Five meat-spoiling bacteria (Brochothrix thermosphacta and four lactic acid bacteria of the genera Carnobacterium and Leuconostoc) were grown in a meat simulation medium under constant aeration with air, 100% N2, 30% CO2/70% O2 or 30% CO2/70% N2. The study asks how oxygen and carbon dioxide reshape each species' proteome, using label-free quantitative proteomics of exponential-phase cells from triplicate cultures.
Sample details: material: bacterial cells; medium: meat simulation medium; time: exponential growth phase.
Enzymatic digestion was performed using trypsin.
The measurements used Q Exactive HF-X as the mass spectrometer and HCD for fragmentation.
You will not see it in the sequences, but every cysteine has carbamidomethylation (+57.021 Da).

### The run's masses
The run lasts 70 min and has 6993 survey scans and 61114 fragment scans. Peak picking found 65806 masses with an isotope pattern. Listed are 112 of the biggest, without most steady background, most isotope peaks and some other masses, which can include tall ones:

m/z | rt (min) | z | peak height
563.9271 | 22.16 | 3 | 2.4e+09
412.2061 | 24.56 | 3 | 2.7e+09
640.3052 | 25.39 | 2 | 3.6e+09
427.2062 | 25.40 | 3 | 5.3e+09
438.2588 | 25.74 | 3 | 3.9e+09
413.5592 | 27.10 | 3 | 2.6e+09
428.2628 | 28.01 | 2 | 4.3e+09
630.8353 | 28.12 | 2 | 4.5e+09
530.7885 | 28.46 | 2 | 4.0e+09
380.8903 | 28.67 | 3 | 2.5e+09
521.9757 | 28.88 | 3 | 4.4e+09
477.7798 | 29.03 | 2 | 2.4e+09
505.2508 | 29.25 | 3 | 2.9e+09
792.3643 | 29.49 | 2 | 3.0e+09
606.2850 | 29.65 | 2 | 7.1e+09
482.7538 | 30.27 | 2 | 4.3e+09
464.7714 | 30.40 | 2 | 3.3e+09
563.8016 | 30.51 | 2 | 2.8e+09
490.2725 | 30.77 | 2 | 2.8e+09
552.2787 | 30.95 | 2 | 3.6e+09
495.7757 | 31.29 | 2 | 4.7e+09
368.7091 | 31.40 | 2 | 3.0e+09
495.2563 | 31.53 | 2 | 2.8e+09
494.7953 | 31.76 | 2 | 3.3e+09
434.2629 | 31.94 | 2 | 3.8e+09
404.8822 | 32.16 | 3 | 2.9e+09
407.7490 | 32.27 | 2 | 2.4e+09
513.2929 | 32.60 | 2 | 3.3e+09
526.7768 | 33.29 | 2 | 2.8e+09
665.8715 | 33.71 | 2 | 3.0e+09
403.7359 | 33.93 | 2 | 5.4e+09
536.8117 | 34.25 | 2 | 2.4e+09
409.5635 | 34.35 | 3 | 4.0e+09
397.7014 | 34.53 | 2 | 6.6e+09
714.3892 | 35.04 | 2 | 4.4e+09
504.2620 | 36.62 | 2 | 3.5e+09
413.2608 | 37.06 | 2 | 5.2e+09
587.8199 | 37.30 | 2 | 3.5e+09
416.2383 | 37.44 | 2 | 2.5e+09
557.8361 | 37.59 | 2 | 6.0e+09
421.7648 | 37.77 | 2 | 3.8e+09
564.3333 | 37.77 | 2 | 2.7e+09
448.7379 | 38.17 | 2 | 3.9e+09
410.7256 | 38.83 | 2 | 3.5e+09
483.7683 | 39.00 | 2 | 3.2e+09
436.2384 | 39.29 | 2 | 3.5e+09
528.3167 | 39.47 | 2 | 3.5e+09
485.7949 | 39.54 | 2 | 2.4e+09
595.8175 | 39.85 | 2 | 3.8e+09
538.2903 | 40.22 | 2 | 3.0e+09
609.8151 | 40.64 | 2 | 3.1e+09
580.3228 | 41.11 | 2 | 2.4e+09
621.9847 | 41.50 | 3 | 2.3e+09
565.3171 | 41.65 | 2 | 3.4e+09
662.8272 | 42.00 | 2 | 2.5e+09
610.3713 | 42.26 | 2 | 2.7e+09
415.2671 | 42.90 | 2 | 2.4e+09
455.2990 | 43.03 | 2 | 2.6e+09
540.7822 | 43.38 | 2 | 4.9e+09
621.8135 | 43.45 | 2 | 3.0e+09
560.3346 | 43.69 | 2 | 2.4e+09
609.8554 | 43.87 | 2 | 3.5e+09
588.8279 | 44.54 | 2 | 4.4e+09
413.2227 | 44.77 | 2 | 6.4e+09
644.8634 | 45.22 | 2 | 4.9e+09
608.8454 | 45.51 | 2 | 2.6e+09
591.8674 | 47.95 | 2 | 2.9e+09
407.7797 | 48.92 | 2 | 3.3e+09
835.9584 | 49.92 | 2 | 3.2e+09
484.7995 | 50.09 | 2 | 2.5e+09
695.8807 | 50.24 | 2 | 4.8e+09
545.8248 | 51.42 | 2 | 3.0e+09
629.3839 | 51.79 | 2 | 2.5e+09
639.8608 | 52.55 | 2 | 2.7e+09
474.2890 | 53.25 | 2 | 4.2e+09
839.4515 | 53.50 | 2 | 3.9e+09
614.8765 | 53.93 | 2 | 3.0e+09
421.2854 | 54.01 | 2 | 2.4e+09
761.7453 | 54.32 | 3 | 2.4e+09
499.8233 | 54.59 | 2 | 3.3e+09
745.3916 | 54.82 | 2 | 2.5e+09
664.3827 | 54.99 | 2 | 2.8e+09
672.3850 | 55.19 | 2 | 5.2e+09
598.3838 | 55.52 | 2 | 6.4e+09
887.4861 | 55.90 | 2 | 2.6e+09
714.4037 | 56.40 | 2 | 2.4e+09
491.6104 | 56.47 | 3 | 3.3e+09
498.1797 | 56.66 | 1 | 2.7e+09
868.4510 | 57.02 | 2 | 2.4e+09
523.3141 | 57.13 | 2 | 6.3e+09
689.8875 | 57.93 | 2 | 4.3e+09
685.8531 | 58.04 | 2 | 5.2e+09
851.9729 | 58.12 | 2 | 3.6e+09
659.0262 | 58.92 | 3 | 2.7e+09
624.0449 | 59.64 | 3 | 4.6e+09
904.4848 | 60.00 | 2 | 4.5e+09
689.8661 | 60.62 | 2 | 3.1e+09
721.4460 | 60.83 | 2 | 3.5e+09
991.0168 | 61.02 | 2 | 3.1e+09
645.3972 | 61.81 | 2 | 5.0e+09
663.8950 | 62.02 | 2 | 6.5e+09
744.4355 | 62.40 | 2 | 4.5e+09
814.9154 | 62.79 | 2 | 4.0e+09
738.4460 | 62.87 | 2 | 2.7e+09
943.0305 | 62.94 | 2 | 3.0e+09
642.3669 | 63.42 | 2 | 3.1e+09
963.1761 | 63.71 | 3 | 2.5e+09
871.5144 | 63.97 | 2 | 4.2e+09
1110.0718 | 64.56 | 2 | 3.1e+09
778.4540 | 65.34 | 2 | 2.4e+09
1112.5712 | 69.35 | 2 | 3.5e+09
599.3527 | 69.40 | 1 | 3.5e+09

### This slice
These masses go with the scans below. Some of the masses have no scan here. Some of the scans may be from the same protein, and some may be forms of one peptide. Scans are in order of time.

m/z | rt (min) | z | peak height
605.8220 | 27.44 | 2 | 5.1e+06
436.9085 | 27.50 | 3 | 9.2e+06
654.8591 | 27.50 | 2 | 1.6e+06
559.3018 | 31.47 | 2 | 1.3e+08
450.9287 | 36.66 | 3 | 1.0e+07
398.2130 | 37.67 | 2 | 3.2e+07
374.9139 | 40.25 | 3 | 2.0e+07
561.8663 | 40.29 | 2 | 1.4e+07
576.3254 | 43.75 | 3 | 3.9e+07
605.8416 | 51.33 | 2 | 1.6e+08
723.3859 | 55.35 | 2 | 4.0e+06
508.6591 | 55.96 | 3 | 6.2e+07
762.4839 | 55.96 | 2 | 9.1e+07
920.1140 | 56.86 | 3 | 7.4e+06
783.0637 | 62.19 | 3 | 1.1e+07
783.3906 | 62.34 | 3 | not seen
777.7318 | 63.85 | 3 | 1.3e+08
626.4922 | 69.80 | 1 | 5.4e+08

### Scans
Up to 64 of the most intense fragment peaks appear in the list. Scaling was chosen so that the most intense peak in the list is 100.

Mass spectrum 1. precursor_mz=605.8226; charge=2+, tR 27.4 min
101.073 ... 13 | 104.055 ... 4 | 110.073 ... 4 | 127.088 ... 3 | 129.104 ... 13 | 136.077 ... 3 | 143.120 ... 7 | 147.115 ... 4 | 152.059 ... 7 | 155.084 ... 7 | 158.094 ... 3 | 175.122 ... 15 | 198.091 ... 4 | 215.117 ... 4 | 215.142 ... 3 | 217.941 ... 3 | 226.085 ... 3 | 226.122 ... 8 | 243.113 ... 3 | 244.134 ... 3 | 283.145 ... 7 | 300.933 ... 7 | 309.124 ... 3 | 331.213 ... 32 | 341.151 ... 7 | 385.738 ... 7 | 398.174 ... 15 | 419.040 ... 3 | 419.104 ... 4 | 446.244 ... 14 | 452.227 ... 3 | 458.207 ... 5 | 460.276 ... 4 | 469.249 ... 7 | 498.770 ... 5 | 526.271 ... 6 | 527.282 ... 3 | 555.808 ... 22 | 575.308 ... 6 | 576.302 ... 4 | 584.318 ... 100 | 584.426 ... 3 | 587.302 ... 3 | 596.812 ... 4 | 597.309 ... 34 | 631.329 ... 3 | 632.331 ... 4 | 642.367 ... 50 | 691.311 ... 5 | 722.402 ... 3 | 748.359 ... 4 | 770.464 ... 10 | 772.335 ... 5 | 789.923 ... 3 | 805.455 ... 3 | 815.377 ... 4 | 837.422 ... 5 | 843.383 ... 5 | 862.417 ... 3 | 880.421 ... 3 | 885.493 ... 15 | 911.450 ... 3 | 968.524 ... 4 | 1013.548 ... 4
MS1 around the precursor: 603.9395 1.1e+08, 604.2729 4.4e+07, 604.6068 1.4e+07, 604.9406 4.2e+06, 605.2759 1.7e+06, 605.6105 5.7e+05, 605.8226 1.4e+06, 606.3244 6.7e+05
Annotated peaks: no ion series assigned
Rank 1: unidentified

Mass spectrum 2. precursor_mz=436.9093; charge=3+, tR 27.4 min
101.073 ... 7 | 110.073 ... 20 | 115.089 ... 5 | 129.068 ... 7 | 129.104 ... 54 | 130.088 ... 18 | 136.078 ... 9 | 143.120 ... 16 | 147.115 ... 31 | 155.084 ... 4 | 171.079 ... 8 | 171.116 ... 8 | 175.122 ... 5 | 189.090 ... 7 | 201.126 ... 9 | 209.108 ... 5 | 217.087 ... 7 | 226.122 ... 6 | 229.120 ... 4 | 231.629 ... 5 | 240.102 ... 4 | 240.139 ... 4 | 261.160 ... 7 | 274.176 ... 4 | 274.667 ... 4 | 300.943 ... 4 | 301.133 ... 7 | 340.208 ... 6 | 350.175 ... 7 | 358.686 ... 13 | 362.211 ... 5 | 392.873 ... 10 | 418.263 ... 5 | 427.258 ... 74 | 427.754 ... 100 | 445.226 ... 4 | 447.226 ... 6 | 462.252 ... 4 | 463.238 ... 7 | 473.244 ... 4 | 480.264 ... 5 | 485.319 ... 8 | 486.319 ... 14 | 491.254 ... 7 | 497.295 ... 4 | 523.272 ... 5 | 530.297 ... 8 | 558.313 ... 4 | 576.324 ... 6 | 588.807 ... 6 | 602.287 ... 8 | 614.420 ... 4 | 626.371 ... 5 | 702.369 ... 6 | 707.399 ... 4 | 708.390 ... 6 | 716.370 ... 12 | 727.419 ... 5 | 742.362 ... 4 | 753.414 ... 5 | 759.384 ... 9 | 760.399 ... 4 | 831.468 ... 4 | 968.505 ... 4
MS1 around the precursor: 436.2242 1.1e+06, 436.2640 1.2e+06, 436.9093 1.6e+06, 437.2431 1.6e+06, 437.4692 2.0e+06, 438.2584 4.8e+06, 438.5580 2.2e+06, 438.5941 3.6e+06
Annotated peaks: 129.104: y1-H2O; 147.115: y1; 110.073: Imm-H; 130.088: y1-NH3; 358.686: y6++; 716.370: y6; 602.287: y5-NH3; 491.254: y4; 101.073: a1; 350.175: y6-NH3++; 463.238: b4-NH3; 576.324: b5-NH3; 231.629: b4-H2O++; 362.211: y3; 480.264: b4; 473.244: y4-H2O; 462.252: b4-H2O
Rank 1: QLHTLPQESQK [high]
Protein: DUF2334 domain-containing protein (CKN69_04585, A0A5F0MFU2)

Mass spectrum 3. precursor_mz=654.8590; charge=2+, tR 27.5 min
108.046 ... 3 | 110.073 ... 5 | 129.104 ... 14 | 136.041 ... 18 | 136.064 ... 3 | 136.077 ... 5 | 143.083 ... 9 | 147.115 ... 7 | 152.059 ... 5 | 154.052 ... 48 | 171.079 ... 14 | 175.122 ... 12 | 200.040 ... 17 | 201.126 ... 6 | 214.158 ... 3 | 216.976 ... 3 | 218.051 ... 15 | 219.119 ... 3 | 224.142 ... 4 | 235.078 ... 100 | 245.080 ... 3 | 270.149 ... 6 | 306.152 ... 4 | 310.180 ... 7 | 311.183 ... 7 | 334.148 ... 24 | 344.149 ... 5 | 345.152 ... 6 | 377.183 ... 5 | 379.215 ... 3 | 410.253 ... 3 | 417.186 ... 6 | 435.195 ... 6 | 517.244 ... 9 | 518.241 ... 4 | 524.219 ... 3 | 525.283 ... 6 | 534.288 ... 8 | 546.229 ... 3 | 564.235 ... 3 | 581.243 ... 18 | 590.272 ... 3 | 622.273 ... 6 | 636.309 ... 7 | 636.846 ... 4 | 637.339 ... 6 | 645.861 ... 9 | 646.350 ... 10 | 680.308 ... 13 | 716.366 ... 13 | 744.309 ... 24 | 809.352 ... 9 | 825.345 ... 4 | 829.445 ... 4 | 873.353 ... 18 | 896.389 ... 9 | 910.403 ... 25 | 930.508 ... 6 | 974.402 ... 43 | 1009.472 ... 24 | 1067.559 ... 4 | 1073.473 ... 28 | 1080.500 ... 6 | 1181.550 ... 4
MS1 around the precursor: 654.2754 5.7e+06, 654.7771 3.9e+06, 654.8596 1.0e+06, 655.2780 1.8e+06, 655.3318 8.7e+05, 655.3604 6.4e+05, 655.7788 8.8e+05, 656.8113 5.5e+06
Annotated peaks: 129.104: y1-H2O; 716.366: y6; 646.350: precursor-NH3++; 645.861: precursor-H2O++; 534.288: y9++; 147.115: y1; 930.508: y8; 525.283: y9-H2O++; 110.073: Imm-H; 224.142: b2-H2O; 829.445: y7; 1067.559: y9; 379.215: b3; 214.158: a2
Rank 1: QLHTLPQESQK [moderate]
Protein: DUF2334 domain-containing protein (CKN69_04585, A0A5F0MFU2), if the peptide is right
Likely also present: SM[Oxidation]VTEYGM[Oxidation]SDR (2+), giving 175.122: y1; 235.078: b2; 334.148: b3; 377.183: y3; 435.195: b4; 524.219: y4; 581.243: y5; 744.309: y6; 873.353: y7; 974.402: y8; 1073.473: y9

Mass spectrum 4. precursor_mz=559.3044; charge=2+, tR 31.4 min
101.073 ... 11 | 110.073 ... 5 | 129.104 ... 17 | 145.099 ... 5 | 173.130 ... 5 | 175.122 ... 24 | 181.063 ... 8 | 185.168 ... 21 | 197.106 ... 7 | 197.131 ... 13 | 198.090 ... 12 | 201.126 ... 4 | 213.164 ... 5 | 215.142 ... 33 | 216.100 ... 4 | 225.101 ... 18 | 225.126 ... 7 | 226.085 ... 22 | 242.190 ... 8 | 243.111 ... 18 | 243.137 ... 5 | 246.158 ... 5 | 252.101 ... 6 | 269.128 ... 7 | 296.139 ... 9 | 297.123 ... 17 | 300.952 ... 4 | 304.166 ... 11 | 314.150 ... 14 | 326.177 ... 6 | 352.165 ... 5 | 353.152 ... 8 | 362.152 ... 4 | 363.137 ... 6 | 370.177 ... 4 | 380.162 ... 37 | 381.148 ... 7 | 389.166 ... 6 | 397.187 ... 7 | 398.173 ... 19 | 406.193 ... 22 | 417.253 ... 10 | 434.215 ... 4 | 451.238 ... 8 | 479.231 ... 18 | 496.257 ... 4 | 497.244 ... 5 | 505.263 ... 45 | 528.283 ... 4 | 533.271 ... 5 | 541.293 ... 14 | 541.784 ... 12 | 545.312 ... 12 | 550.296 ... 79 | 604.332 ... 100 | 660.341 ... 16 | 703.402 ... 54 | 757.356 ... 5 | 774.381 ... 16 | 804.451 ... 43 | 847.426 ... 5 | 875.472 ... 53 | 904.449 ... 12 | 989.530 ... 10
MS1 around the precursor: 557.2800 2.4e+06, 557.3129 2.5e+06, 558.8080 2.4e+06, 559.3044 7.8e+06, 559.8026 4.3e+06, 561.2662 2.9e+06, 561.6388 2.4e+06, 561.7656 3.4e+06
Annotated peaks: 604.332: y5; 550.296: precursor-H2O++; 703.402: y6; 505.263: y4; 804.451: y7; 175.122: y1; 226.085: b2-NH3; 406.193: y3; 398.173: b4-NH3; 225.101: b2-H2O; 243.111: b2; 297.123: b3-NH3; 314.150: b3; 101.073: a1; 989.530: y9; 296.139: b3-H2O; 397.187: b4-H2O; 389.166: y3-NH3; 173.130: TV-CO internal; 246.158: y2; 497.244: b5-NH3; 496.257: b5-H2O; 201.126: TV internal
Rank 1: QNATVVVCAR [high]
Protein: Short-chain dehydrogenase (CKN69_07555, A0A2R7ZZL5)

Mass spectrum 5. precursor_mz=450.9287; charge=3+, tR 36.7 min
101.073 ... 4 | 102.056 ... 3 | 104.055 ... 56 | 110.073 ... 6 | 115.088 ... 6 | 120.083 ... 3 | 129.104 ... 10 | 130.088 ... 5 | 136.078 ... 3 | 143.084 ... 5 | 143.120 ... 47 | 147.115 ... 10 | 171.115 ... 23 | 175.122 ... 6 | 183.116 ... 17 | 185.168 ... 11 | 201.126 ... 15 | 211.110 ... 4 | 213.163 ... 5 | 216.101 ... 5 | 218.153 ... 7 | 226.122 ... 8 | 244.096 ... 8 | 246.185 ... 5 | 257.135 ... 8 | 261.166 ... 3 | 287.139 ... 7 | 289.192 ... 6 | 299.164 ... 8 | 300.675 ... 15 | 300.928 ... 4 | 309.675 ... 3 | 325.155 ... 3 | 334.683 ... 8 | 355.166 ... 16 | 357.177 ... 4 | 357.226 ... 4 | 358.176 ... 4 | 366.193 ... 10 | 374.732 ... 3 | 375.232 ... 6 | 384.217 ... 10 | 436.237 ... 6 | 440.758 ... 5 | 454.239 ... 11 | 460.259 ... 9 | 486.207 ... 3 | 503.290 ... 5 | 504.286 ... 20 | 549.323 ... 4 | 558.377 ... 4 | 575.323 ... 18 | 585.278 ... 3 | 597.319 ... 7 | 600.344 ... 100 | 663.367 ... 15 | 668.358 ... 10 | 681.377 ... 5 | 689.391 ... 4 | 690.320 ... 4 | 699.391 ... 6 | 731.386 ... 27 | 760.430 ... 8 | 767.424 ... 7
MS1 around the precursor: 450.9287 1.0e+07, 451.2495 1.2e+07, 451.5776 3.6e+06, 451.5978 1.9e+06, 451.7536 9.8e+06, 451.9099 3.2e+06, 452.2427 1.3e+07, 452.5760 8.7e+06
Annotated peaks: 504.286: y5; 575.323: y6; 201.126: y2-NH3; 663.367: b7; 129.104: y1-H2O; 147.115: y1; 218.153: y2; 289.192: y3; 110.073: Imm-H; 436.237: b5; 130.088: y1-NH3; 549.323: b6; 101.073: a2
Rank 1: GAGHIINIASQAAK [very high]
Protein: Short-chain dehydrogenase (CKN69_07555, A0A2R7ZZL5)

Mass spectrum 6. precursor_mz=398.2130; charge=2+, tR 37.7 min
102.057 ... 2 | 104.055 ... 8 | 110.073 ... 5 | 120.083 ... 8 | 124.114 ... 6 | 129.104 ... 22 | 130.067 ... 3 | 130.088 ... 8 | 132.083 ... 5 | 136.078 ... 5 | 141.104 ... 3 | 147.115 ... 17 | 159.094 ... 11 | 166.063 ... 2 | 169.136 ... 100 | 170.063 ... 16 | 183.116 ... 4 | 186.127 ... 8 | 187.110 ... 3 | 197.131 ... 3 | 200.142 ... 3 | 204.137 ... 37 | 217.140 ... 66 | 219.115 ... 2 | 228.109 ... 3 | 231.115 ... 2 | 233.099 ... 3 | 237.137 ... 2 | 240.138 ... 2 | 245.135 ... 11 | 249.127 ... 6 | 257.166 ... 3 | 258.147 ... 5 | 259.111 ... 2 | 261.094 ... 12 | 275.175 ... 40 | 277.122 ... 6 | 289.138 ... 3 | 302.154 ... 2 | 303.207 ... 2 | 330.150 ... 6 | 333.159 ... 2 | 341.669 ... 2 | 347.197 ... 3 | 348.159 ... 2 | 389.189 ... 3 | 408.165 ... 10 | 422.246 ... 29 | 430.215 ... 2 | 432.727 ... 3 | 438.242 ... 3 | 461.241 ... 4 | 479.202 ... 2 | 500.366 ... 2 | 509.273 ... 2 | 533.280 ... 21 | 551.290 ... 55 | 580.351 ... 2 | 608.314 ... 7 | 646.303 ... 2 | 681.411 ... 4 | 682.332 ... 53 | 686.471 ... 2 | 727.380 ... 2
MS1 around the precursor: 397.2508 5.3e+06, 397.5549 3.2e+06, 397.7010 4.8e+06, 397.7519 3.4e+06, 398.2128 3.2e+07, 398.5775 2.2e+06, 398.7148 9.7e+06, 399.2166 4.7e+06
Annotated peaks: 217.140: a2; 551.290: y5; 682.332: y6; 275.175: y3; 204.137: y2; 422.246: y4; 129.104: y1-H2O; 533.280: y5-H2O; 147.115: y1; 261.094: ME internal; 245.135: b2; 408.165: MEF internal; 186.127: y2-H2O; 120.083: Imm-F; 104.055: Imm-M; 130.088: y1-NH3; 249.127: EF-CO internal; 330.150: EFA-H2O internal; 277.122: EF internal; 258.147: y3-NH3; 257.166: y3-H2O; 233.099: ME-CO internal; 187.110: y2-NH3; 259.111: EF-H2O internal; 479.202: MEFA internal; 102.057: Imm-E; 219.115: FA internal; 348.159: EFA internal; 333.159: y6-NH3++; 341.669: y6++
Rank 1: LMEFAGK [very high]
Protein: Short-chain dehydrogenase (CKN69_07555, A0A2R7ZZL5)

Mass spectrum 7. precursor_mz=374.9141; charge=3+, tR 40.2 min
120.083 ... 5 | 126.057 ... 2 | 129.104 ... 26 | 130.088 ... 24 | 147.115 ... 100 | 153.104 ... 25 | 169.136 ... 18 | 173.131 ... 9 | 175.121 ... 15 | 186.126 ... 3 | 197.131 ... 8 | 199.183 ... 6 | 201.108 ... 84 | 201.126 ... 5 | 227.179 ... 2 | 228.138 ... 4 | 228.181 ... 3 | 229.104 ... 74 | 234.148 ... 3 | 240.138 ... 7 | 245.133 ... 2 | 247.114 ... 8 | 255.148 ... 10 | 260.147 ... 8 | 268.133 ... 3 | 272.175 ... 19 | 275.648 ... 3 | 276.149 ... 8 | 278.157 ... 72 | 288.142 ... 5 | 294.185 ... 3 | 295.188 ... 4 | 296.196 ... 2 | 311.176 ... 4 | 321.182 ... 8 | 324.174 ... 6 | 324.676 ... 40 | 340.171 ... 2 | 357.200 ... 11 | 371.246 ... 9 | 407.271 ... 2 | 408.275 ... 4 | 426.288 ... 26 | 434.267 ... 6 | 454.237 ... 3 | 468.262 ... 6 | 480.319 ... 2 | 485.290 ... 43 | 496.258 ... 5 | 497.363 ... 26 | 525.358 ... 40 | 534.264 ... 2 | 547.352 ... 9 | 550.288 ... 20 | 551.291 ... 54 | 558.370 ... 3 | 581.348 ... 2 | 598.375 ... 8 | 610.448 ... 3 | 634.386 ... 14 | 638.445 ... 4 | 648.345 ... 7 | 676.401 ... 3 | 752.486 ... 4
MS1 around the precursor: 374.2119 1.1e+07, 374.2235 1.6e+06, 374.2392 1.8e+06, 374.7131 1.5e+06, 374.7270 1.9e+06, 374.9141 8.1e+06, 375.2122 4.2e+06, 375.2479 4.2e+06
Annotated peaks: 485.290: y4; 525.358: b5; 497.363: a5; 426.288: b4; 272.175: y2; 175.121: y1; 255.148: y2-NH3; 371.246: y3; 598.375: y5; 468.262: y4-NH3; 408.275: b4-H2O; 752.486: b7; 638.445: b6; 311.176: NVP internal; 186.126: y3++; 610.448: a6; 581.348: y5-NH3
Rank 1: RIVGVINVPR [very high]
Protein: Short-chain dehydrogenase (CKN69_07555, A0A2R7ZZL5)
Likely also present: LSLLSSK (2+), giving 147.115: y1; 201.126: b2; 234.148: y2; 321.182: y3; 434.267: y4; 547.352: y5; 634.386: y6

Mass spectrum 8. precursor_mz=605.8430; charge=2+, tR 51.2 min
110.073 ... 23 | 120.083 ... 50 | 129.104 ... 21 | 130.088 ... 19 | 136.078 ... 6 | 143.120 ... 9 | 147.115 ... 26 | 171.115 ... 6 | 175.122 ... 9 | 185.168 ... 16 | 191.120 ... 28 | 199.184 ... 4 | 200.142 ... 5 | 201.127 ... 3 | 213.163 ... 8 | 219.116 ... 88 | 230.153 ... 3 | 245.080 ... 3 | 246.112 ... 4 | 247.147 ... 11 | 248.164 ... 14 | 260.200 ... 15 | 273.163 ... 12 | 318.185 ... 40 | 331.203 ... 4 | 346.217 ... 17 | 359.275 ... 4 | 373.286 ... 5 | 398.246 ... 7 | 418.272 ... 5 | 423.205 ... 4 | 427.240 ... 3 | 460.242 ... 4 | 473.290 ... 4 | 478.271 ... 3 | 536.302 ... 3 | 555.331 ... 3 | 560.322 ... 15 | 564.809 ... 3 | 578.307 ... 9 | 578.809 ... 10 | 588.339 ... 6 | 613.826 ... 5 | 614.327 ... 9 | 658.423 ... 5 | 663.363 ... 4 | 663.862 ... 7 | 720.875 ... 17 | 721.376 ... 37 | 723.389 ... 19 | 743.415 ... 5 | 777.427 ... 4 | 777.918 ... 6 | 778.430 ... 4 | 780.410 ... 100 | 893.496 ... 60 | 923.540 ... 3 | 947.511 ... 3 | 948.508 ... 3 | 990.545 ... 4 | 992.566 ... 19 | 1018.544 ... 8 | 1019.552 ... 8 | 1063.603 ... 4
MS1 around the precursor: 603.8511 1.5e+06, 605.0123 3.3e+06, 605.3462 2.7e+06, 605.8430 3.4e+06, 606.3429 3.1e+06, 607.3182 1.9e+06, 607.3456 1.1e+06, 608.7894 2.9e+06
Annotated peaks: 780.410: y7; 219.116: b2; 893.496: y8; 120.083: Imm-F; 318.185: b3; 191.120: a2; 992.566: y9; 723.389: y6; 185.168: VL-CO internal; 560.322: y5; 175.122: y1; 143.120: AV-CO internal; 1019.552: b10-H2O 13C; 213.163: VL internal; 1018.544: b10-H2O; 171.115: AV internal; 136.078: Imm-Y; 473.290: y4; 1063.603: y10
Rank 1: FAVLGYSNALR [very high]
Protein: Short-chain dehydrogenase (CKN69_07555, A0A2R7ZZL5)
Likely also present: DRVLASTFGAHAVDLLK (3+), giving 147.115: y1; 260.200: y2; 373.286: y3; 555.331: b5; 658.423: y6; 743.415: b7; 923.540: y9; 947.511: b9

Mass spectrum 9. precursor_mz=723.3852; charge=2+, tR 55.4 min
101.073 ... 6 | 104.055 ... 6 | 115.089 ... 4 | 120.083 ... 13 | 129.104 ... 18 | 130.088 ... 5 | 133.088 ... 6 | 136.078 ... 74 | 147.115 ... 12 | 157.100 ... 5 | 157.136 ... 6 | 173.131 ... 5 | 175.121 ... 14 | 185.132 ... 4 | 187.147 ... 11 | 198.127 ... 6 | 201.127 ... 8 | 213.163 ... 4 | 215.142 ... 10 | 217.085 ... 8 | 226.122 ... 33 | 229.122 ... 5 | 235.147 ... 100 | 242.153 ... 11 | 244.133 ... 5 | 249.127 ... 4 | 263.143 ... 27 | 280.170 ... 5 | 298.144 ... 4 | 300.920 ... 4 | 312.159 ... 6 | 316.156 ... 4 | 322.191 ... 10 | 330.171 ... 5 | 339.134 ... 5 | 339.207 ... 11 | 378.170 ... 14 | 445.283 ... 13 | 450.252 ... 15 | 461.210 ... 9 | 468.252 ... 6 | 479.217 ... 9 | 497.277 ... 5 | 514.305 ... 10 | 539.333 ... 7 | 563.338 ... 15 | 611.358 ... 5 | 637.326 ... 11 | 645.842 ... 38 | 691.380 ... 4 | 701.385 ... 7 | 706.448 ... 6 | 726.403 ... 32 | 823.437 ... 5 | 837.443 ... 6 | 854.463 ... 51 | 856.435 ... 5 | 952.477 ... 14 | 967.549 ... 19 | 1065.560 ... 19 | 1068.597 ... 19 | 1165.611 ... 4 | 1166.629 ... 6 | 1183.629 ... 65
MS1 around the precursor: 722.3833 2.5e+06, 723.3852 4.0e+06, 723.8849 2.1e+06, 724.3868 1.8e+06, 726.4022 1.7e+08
Annotated peaks: 235.147: a2; 136.078: Imm-Y; 1183.629: y9; 854.463: y6; 726.403: y5; 263.143: b2; 967.549: y7; 1068.597: y8; 563.338: y4; 450.252: y3; 175.121: y1; 378.170: b3; 120.083: Imm-F; 242.153: LQ internal; 187.147: TL-CO internal; 322.191: y2; 215.142: TL internal; 479.217: b4; 461.210: b4-H2O; 217.085: DT internal; 312.159: DTL-H2O internal; 837.443: y6-NH3; 101.073: Imm-Q; 330.171: DTL internal; 1165.611: y9-H2O; 298.144: VDT-H2O internal; 316.156: VDT internal
Rank 1: YVDTLQYLQFR [very high]
Protein: DUF2334 domain-containing protein (CKN69_04585, A0A5F0MFU2)

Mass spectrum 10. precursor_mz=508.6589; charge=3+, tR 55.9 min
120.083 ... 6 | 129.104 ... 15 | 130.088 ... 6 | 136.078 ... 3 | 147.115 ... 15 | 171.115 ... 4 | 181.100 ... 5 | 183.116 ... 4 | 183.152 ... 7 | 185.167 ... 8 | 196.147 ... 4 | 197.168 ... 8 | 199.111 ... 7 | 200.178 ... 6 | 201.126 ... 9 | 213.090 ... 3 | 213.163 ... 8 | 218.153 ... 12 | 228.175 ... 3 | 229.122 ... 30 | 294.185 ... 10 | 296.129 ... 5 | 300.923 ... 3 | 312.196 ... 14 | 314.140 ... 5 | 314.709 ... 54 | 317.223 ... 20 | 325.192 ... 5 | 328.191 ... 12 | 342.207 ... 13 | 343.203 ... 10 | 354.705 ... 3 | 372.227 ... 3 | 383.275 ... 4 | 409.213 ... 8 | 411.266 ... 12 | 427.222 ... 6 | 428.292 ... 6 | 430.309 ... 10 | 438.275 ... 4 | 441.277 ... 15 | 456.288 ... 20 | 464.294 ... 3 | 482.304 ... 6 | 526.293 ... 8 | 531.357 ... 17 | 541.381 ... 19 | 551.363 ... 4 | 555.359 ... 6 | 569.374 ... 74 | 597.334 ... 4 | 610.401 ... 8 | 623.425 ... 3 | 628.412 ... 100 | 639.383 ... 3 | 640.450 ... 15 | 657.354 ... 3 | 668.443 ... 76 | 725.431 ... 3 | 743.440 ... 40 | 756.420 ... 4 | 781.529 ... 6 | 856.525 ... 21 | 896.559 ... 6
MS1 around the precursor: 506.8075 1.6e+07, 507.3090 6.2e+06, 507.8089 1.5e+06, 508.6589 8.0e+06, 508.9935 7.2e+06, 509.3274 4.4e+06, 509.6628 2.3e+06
Annotated peaks: 628.412: y6; 668.443: b6; 569.374: b5; 314.709: y6++; 743.440: y7; 229.122: DL internal; 856.525: y8; 317.223: y3; 456.288: b4; 541.381: a5; 531.357: y5; 441.277: VDLL internal; 640.450: a6; 129.104: y1-H2O; 147.115: y1; 312.196: PTI internal; 342.207: DLL internal; 411.266: PTIV internal; 218.153: y2; 328.191: VDL internal; 430.309: y4; 343.203: b3; 294.185: PTI-H2O internal; 201.126: y2-NH3; 213.163: LV internal; 185.167: LV-CO internal; 610.401: y6-H2O; 199.111: PT internal; 896.559: b8; 781.529: b7; 200.178: a2; 427.222: LDPT internal; 482.304: PTIVA internal; 130.088: y1-NH3; 428.292: a4; 296.129: DPT-H2O internal; 314.140: DPT internal; 325.192: b3-H2O; 181.100: PT-H2O internal; 171.115: VA internal; 551.363: b5-H2O; 438.275: b4-H2O; 372.227: y7++; 725.431: y7-H2O; 228.175: b2; 213.090: DP internal
Rank 1: KVDLLVLDPTIVAK [very high]
Protein: Short-chain dehydrogenase (CKN69_07555, A0A2R7ZZL5)

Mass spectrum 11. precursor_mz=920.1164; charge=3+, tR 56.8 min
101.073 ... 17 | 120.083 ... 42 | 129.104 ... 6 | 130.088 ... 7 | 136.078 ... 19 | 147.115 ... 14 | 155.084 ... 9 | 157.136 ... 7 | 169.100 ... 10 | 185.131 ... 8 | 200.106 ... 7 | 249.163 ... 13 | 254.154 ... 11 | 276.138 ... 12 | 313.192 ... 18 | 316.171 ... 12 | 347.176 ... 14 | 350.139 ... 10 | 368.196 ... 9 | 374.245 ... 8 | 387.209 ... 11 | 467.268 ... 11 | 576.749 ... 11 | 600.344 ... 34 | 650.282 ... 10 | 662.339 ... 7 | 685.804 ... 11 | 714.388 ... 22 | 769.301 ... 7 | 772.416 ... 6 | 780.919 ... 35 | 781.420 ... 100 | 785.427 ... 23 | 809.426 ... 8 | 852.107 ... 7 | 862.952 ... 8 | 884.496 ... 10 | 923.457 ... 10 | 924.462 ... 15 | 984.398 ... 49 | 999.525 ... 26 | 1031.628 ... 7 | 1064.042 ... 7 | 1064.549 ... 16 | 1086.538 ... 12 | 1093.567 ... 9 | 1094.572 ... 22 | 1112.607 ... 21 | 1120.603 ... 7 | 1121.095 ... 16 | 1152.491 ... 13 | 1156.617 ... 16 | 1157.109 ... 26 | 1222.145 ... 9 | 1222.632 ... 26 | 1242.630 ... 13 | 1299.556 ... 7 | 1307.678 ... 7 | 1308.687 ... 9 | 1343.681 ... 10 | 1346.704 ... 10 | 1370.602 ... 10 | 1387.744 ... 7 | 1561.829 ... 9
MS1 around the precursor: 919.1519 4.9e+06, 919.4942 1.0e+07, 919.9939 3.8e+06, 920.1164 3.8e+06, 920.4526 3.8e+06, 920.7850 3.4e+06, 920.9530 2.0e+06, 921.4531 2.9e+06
Annotated peaks: 984.398: b9; 120.083: Imm-F; 600.344: y5; 999.525: y9; 785.427: y7; 714.388: y6; 1112.607: y10; 101.073: Imm-Q; 147.115: y1; 347.176: AFQ internal; 1152.491: b11; 316.171: PAF internal; 685.804: b13++; 387.209: APAF internal; 576.749: b11++; 1370.602: b13; 884.496: y8; 650.282: b12++; 374.245: y3; 1299.556: b12; 662.339: PAFAFQ internal; 1387.744: y12; 769.301: b6; 130.088: y1-NH3; 129.104: y1-H2O
Rank 1: HNCEDLSGAPAFAFQLDVANPENIK isolated at M+1 [very high]
Protein: Short-chain dehydrogenase (CKN69_07555, A0A2R7ZZL5)

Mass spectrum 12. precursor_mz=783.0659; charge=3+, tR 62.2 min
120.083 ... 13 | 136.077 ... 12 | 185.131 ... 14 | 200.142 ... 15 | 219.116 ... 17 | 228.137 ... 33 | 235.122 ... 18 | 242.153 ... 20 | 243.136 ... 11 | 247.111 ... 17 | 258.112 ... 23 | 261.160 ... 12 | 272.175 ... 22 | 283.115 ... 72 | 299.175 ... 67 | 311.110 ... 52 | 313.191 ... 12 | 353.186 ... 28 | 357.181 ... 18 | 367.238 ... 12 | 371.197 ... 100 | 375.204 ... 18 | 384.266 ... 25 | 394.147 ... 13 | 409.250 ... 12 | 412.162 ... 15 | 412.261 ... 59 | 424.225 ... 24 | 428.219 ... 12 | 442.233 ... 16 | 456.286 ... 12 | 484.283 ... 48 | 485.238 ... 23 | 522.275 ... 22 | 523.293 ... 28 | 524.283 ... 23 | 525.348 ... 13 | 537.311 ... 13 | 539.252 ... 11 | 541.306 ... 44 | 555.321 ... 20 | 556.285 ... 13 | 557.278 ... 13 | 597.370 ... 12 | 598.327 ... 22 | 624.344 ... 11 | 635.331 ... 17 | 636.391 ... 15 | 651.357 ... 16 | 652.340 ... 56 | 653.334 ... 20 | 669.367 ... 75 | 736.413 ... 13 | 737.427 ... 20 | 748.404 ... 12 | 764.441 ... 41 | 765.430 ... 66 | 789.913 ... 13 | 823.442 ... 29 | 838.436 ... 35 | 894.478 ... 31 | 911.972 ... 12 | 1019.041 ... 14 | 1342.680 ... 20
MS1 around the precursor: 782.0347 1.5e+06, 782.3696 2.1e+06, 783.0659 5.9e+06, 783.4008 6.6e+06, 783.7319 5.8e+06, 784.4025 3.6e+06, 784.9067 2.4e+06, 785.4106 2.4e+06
Annotated peaks: 283.115: a2; 311.110: b2; 838.436: y15++; 894.478: y8; 823.442: y7; 522.275: y4; 1342.680: y12; 375.204: y3; 247.111: b2-CH4SO; 412.162: b3; 1019.041: y18++; 394.147: b3-H2O; 789.913: y14++; 736.413: y6; 120.083: Imm-F; 136.077: Imm-Y; 261.160: y2; 911.972: y16++
Rank 1: M[Oxidation]YTLFPHVGDYLASTLFNNK [very high]
Protein: Short-chain dehydrogenase (CKN69_07555, A0A2R7ZZL5)

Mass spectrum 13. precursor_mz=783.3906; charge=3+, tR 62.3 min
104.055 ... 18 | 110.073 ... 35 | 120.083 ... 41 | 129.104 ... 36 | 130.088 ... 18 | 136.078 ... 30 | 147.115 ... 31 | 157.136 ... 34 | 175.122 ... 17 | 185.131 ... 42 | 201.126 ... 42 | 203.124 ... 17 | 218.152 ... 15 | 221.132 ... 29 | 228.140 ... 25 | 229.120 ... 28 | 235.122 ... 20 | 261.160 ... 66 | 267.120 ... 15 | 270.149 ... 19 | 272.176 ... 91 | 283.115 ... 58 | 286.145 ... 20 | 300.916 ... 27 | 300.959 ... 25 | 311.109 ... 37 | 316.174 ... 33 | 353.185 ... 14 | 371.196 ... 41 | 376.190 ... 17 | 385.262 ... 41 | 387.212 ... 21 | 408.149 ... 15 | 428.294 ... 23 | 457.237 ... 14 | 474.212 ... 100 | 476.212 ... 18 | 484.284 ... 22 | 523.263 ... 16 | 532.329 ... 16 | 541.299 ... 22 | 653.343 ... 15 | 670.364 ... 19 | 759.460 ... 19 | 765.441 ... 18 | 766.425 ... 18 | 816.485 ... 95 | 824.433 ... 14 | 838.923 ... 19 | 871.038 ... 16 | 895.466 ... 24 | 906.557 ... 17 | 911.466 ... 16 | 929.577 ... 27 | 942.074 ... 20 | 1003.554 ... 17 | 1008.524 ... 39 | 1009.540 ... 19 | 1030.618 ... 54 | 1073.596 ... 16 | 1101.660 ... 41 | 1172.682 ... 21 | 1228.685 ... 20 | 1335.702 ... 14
Against scan 12, this peptide measures about 0.97 Da heavier. Recurring here: that scan's b2 and y2. Moved by the same mass, divided by the ion's charge: that scan's y7 to 824.433, y8 to 895.466, y15++ to 838.923.
Annotated peaks: 261.160: y2; 283.115: a2; 120.083: Imm-F; 1008.524: y9; 311.109: b2; 129.104: y1-H2O; 110.073: Imm-H; 147.115: y1; 136.078: Imm-Y; 895.466: y8; 838.923: y15++; 130.088: y1-NH3; 104.055: Imm-M; 376.190: y3; 523.263: y4; 824.433: y7
Rank 1: M[Oxidation]YTLFPHVGDYLASTLFN[Deamidated]NK [moderate]
Protein: Short-chain dehydrogenase (CKN69_07555, A0A2R7ZZL5), if the peptide is right

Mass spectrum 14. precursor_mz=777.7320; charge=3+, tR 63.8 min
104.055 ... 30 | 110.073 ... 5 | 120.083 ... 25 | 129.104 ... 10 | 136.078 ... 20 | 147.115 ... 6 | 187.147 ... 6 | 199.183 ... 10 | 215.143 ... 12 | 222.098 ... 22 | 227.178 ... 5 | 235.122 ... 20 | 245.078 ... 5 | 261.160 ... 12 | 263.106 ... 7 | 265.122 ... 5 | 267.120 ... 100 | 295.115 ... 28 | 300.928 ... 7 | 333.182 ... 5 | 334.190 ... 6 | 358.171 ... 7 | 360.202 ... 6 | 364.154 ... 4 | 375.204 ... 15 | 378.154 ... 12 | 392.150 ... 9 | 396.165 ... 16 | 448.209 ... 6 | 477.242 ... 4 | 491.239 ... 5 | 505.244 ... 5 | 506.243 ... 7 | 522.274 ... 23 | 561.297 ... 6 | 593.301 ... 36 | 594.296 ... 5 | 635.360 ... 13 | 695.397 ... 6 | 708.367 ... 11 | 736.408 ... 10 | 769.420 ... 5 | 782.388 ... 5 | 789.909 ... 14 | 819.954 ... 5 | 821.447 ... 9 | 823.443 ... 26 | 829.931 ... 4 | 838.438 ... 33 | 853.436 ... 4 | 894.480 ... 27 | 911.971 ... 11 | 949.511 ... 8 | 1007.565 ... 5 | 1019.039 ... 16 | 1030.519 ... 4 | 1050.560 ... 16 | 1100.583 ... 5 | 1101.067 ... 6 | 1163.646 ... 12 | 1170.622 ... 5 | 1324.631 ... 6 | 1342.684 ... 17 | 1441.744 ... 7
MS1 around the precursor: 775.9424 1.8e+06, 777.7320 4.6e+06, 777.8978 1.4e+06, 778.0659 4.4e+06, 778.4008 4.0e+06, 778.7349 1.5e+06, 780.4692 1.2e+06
Compared with scan 12, this peptide measures about 16.00 Da lighter. The peaks in common include that scan's y6, y7, y8, y12, y14++, y15++, y16++ and y18++. Shifted by that mass: that scan's b2 to 295.115, b3 to 396.165.
Annotated peaks: 267.120: a2; 838.438: y15++; 104.055: Imm-M; 295.115: b2; 894.480: y8; 823.443: y7; 120.083: Imm-F; 522.274: y4; 136.078: Imm-Y; 235.122: PH internal; 1342.684: y12; 396.165: b3; 1019.039: y18++; 375.204: y3; 789.909: y14++; 635.360: y5; 378.154: b3-H2O; 215.143: TL internal; 261.160: y2; 911.971: y16++; 129.104: y1-H2O; 736.408: y6; 1441.744: y13; 506.243: PHVGD internal; 147.115: y1; 1324.631: b11; 187.147: TL-CO internal; 334.190: PHV internal; 491.239: b4-H2O; 505.244: y4-NH3; 265.122: YT internal; 1170.622: y10; 1007.565: y9; 110.073: Imm-H; 829.931: y15-NH3++
Rank 1: MYTLFPHVGDYLASTLFNNK [very high]
Protein: Short-chain dehydrogenase (CKN69_07555, A0A2R7ZZL5)

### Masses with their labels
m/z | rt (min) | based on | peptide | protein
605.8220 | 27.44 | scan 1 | unknown | -
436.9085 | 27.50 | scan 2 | QLHTLPQESQK | DUF2334 domain-containing protein (A0A5F0MFU2)
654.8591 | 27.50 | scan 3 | QLHTLPQESQK (uncertain) | DUF2334 domain-containing protein (A0A5F0MFU2), if the peptide is right
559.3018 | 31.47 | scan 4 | QNATVVVCAR | Short-chain dehydrogenase (A0A2R7ZZL5)
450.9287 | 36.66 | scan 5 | GAGHIINIASQAAK | Short-chain dehydrogenase (A0A2R7ZZL5)
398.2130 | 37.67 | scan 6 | LMEFAGK | Short-chain dehydrogenase (A0A2R7ZZL5)
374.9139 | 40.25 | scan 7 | RIVGVINVPR | Short-chain dehydrogenase (A0A2R7ZZL5)
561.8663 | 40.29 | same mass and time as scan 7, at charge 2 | RIVGVINVPR | Short-chain dehydrogenase (A0A2R7ZZL5)
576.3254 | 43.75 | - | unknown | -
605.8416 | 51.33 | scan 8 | FAVLGYSNALR | Short-chain dehydrogenase (A0A2R7ZZL5)
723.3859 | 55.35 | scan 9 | YVDTLQYLQFR | DUF2334 domain-containing protein (A0A5F0MFU2)
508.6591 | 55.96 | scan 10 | KVDLLVLDPTIVAK | Short-chain dehydrogenase (A0A2R7ZZL5)
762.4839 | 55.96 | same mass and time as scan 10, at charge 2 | KVDLLVLDPTIVAK | Short-chain dehydrogenase (A0A2R7ZZL5)
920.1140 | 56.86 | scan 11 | HNCEDLSGAPAFAFQLDVANPENIK isolated at M+1 | Short-chain dehydrogenase (A0A2R7ZZL5)
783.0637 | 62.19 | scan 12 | M[Oxidation]YTLFPHVGDYLASTLFNNK | Short-chain dehydrogenase (A0A2R7ZZL5)
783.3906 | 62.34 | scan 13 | M[Oxidation]YTLFPHVGDYLASTLFN[Deamidated]NK (uncertain) | Short-chain dehydrogenase (A0A2R7ZZL5), if the peptide is right
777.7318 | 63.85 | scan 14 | MYTLFPHVGDYLASTLFNNK | Short-chain dehydrogenase (A0A2R7ZZL5)
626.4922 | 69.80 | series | probably an ethoxylated polymer, in a series 44.026 Da apart in neutral mass | -

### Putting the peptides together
- Scans 2 and 9: 2 peptides of DUF2334 domain-containing protein (CKN69_04585, A0A5F0MFU2). These scans cover residues 273-283 and 459-469 of its 522 residues. Scan 3 may belong here too.
- Scans 4, 5, 6, 7, 8, 10, 11, 12 and 14: 8 peptides of Short-chain dehydrogenase (CKN69_07555, A0A2R7ZZL5). These scans cover residues 33-42, 52-76, 138-151, 165-175, 210-233 and 241-267 of its 267 residues. Scan 13 may belong here too.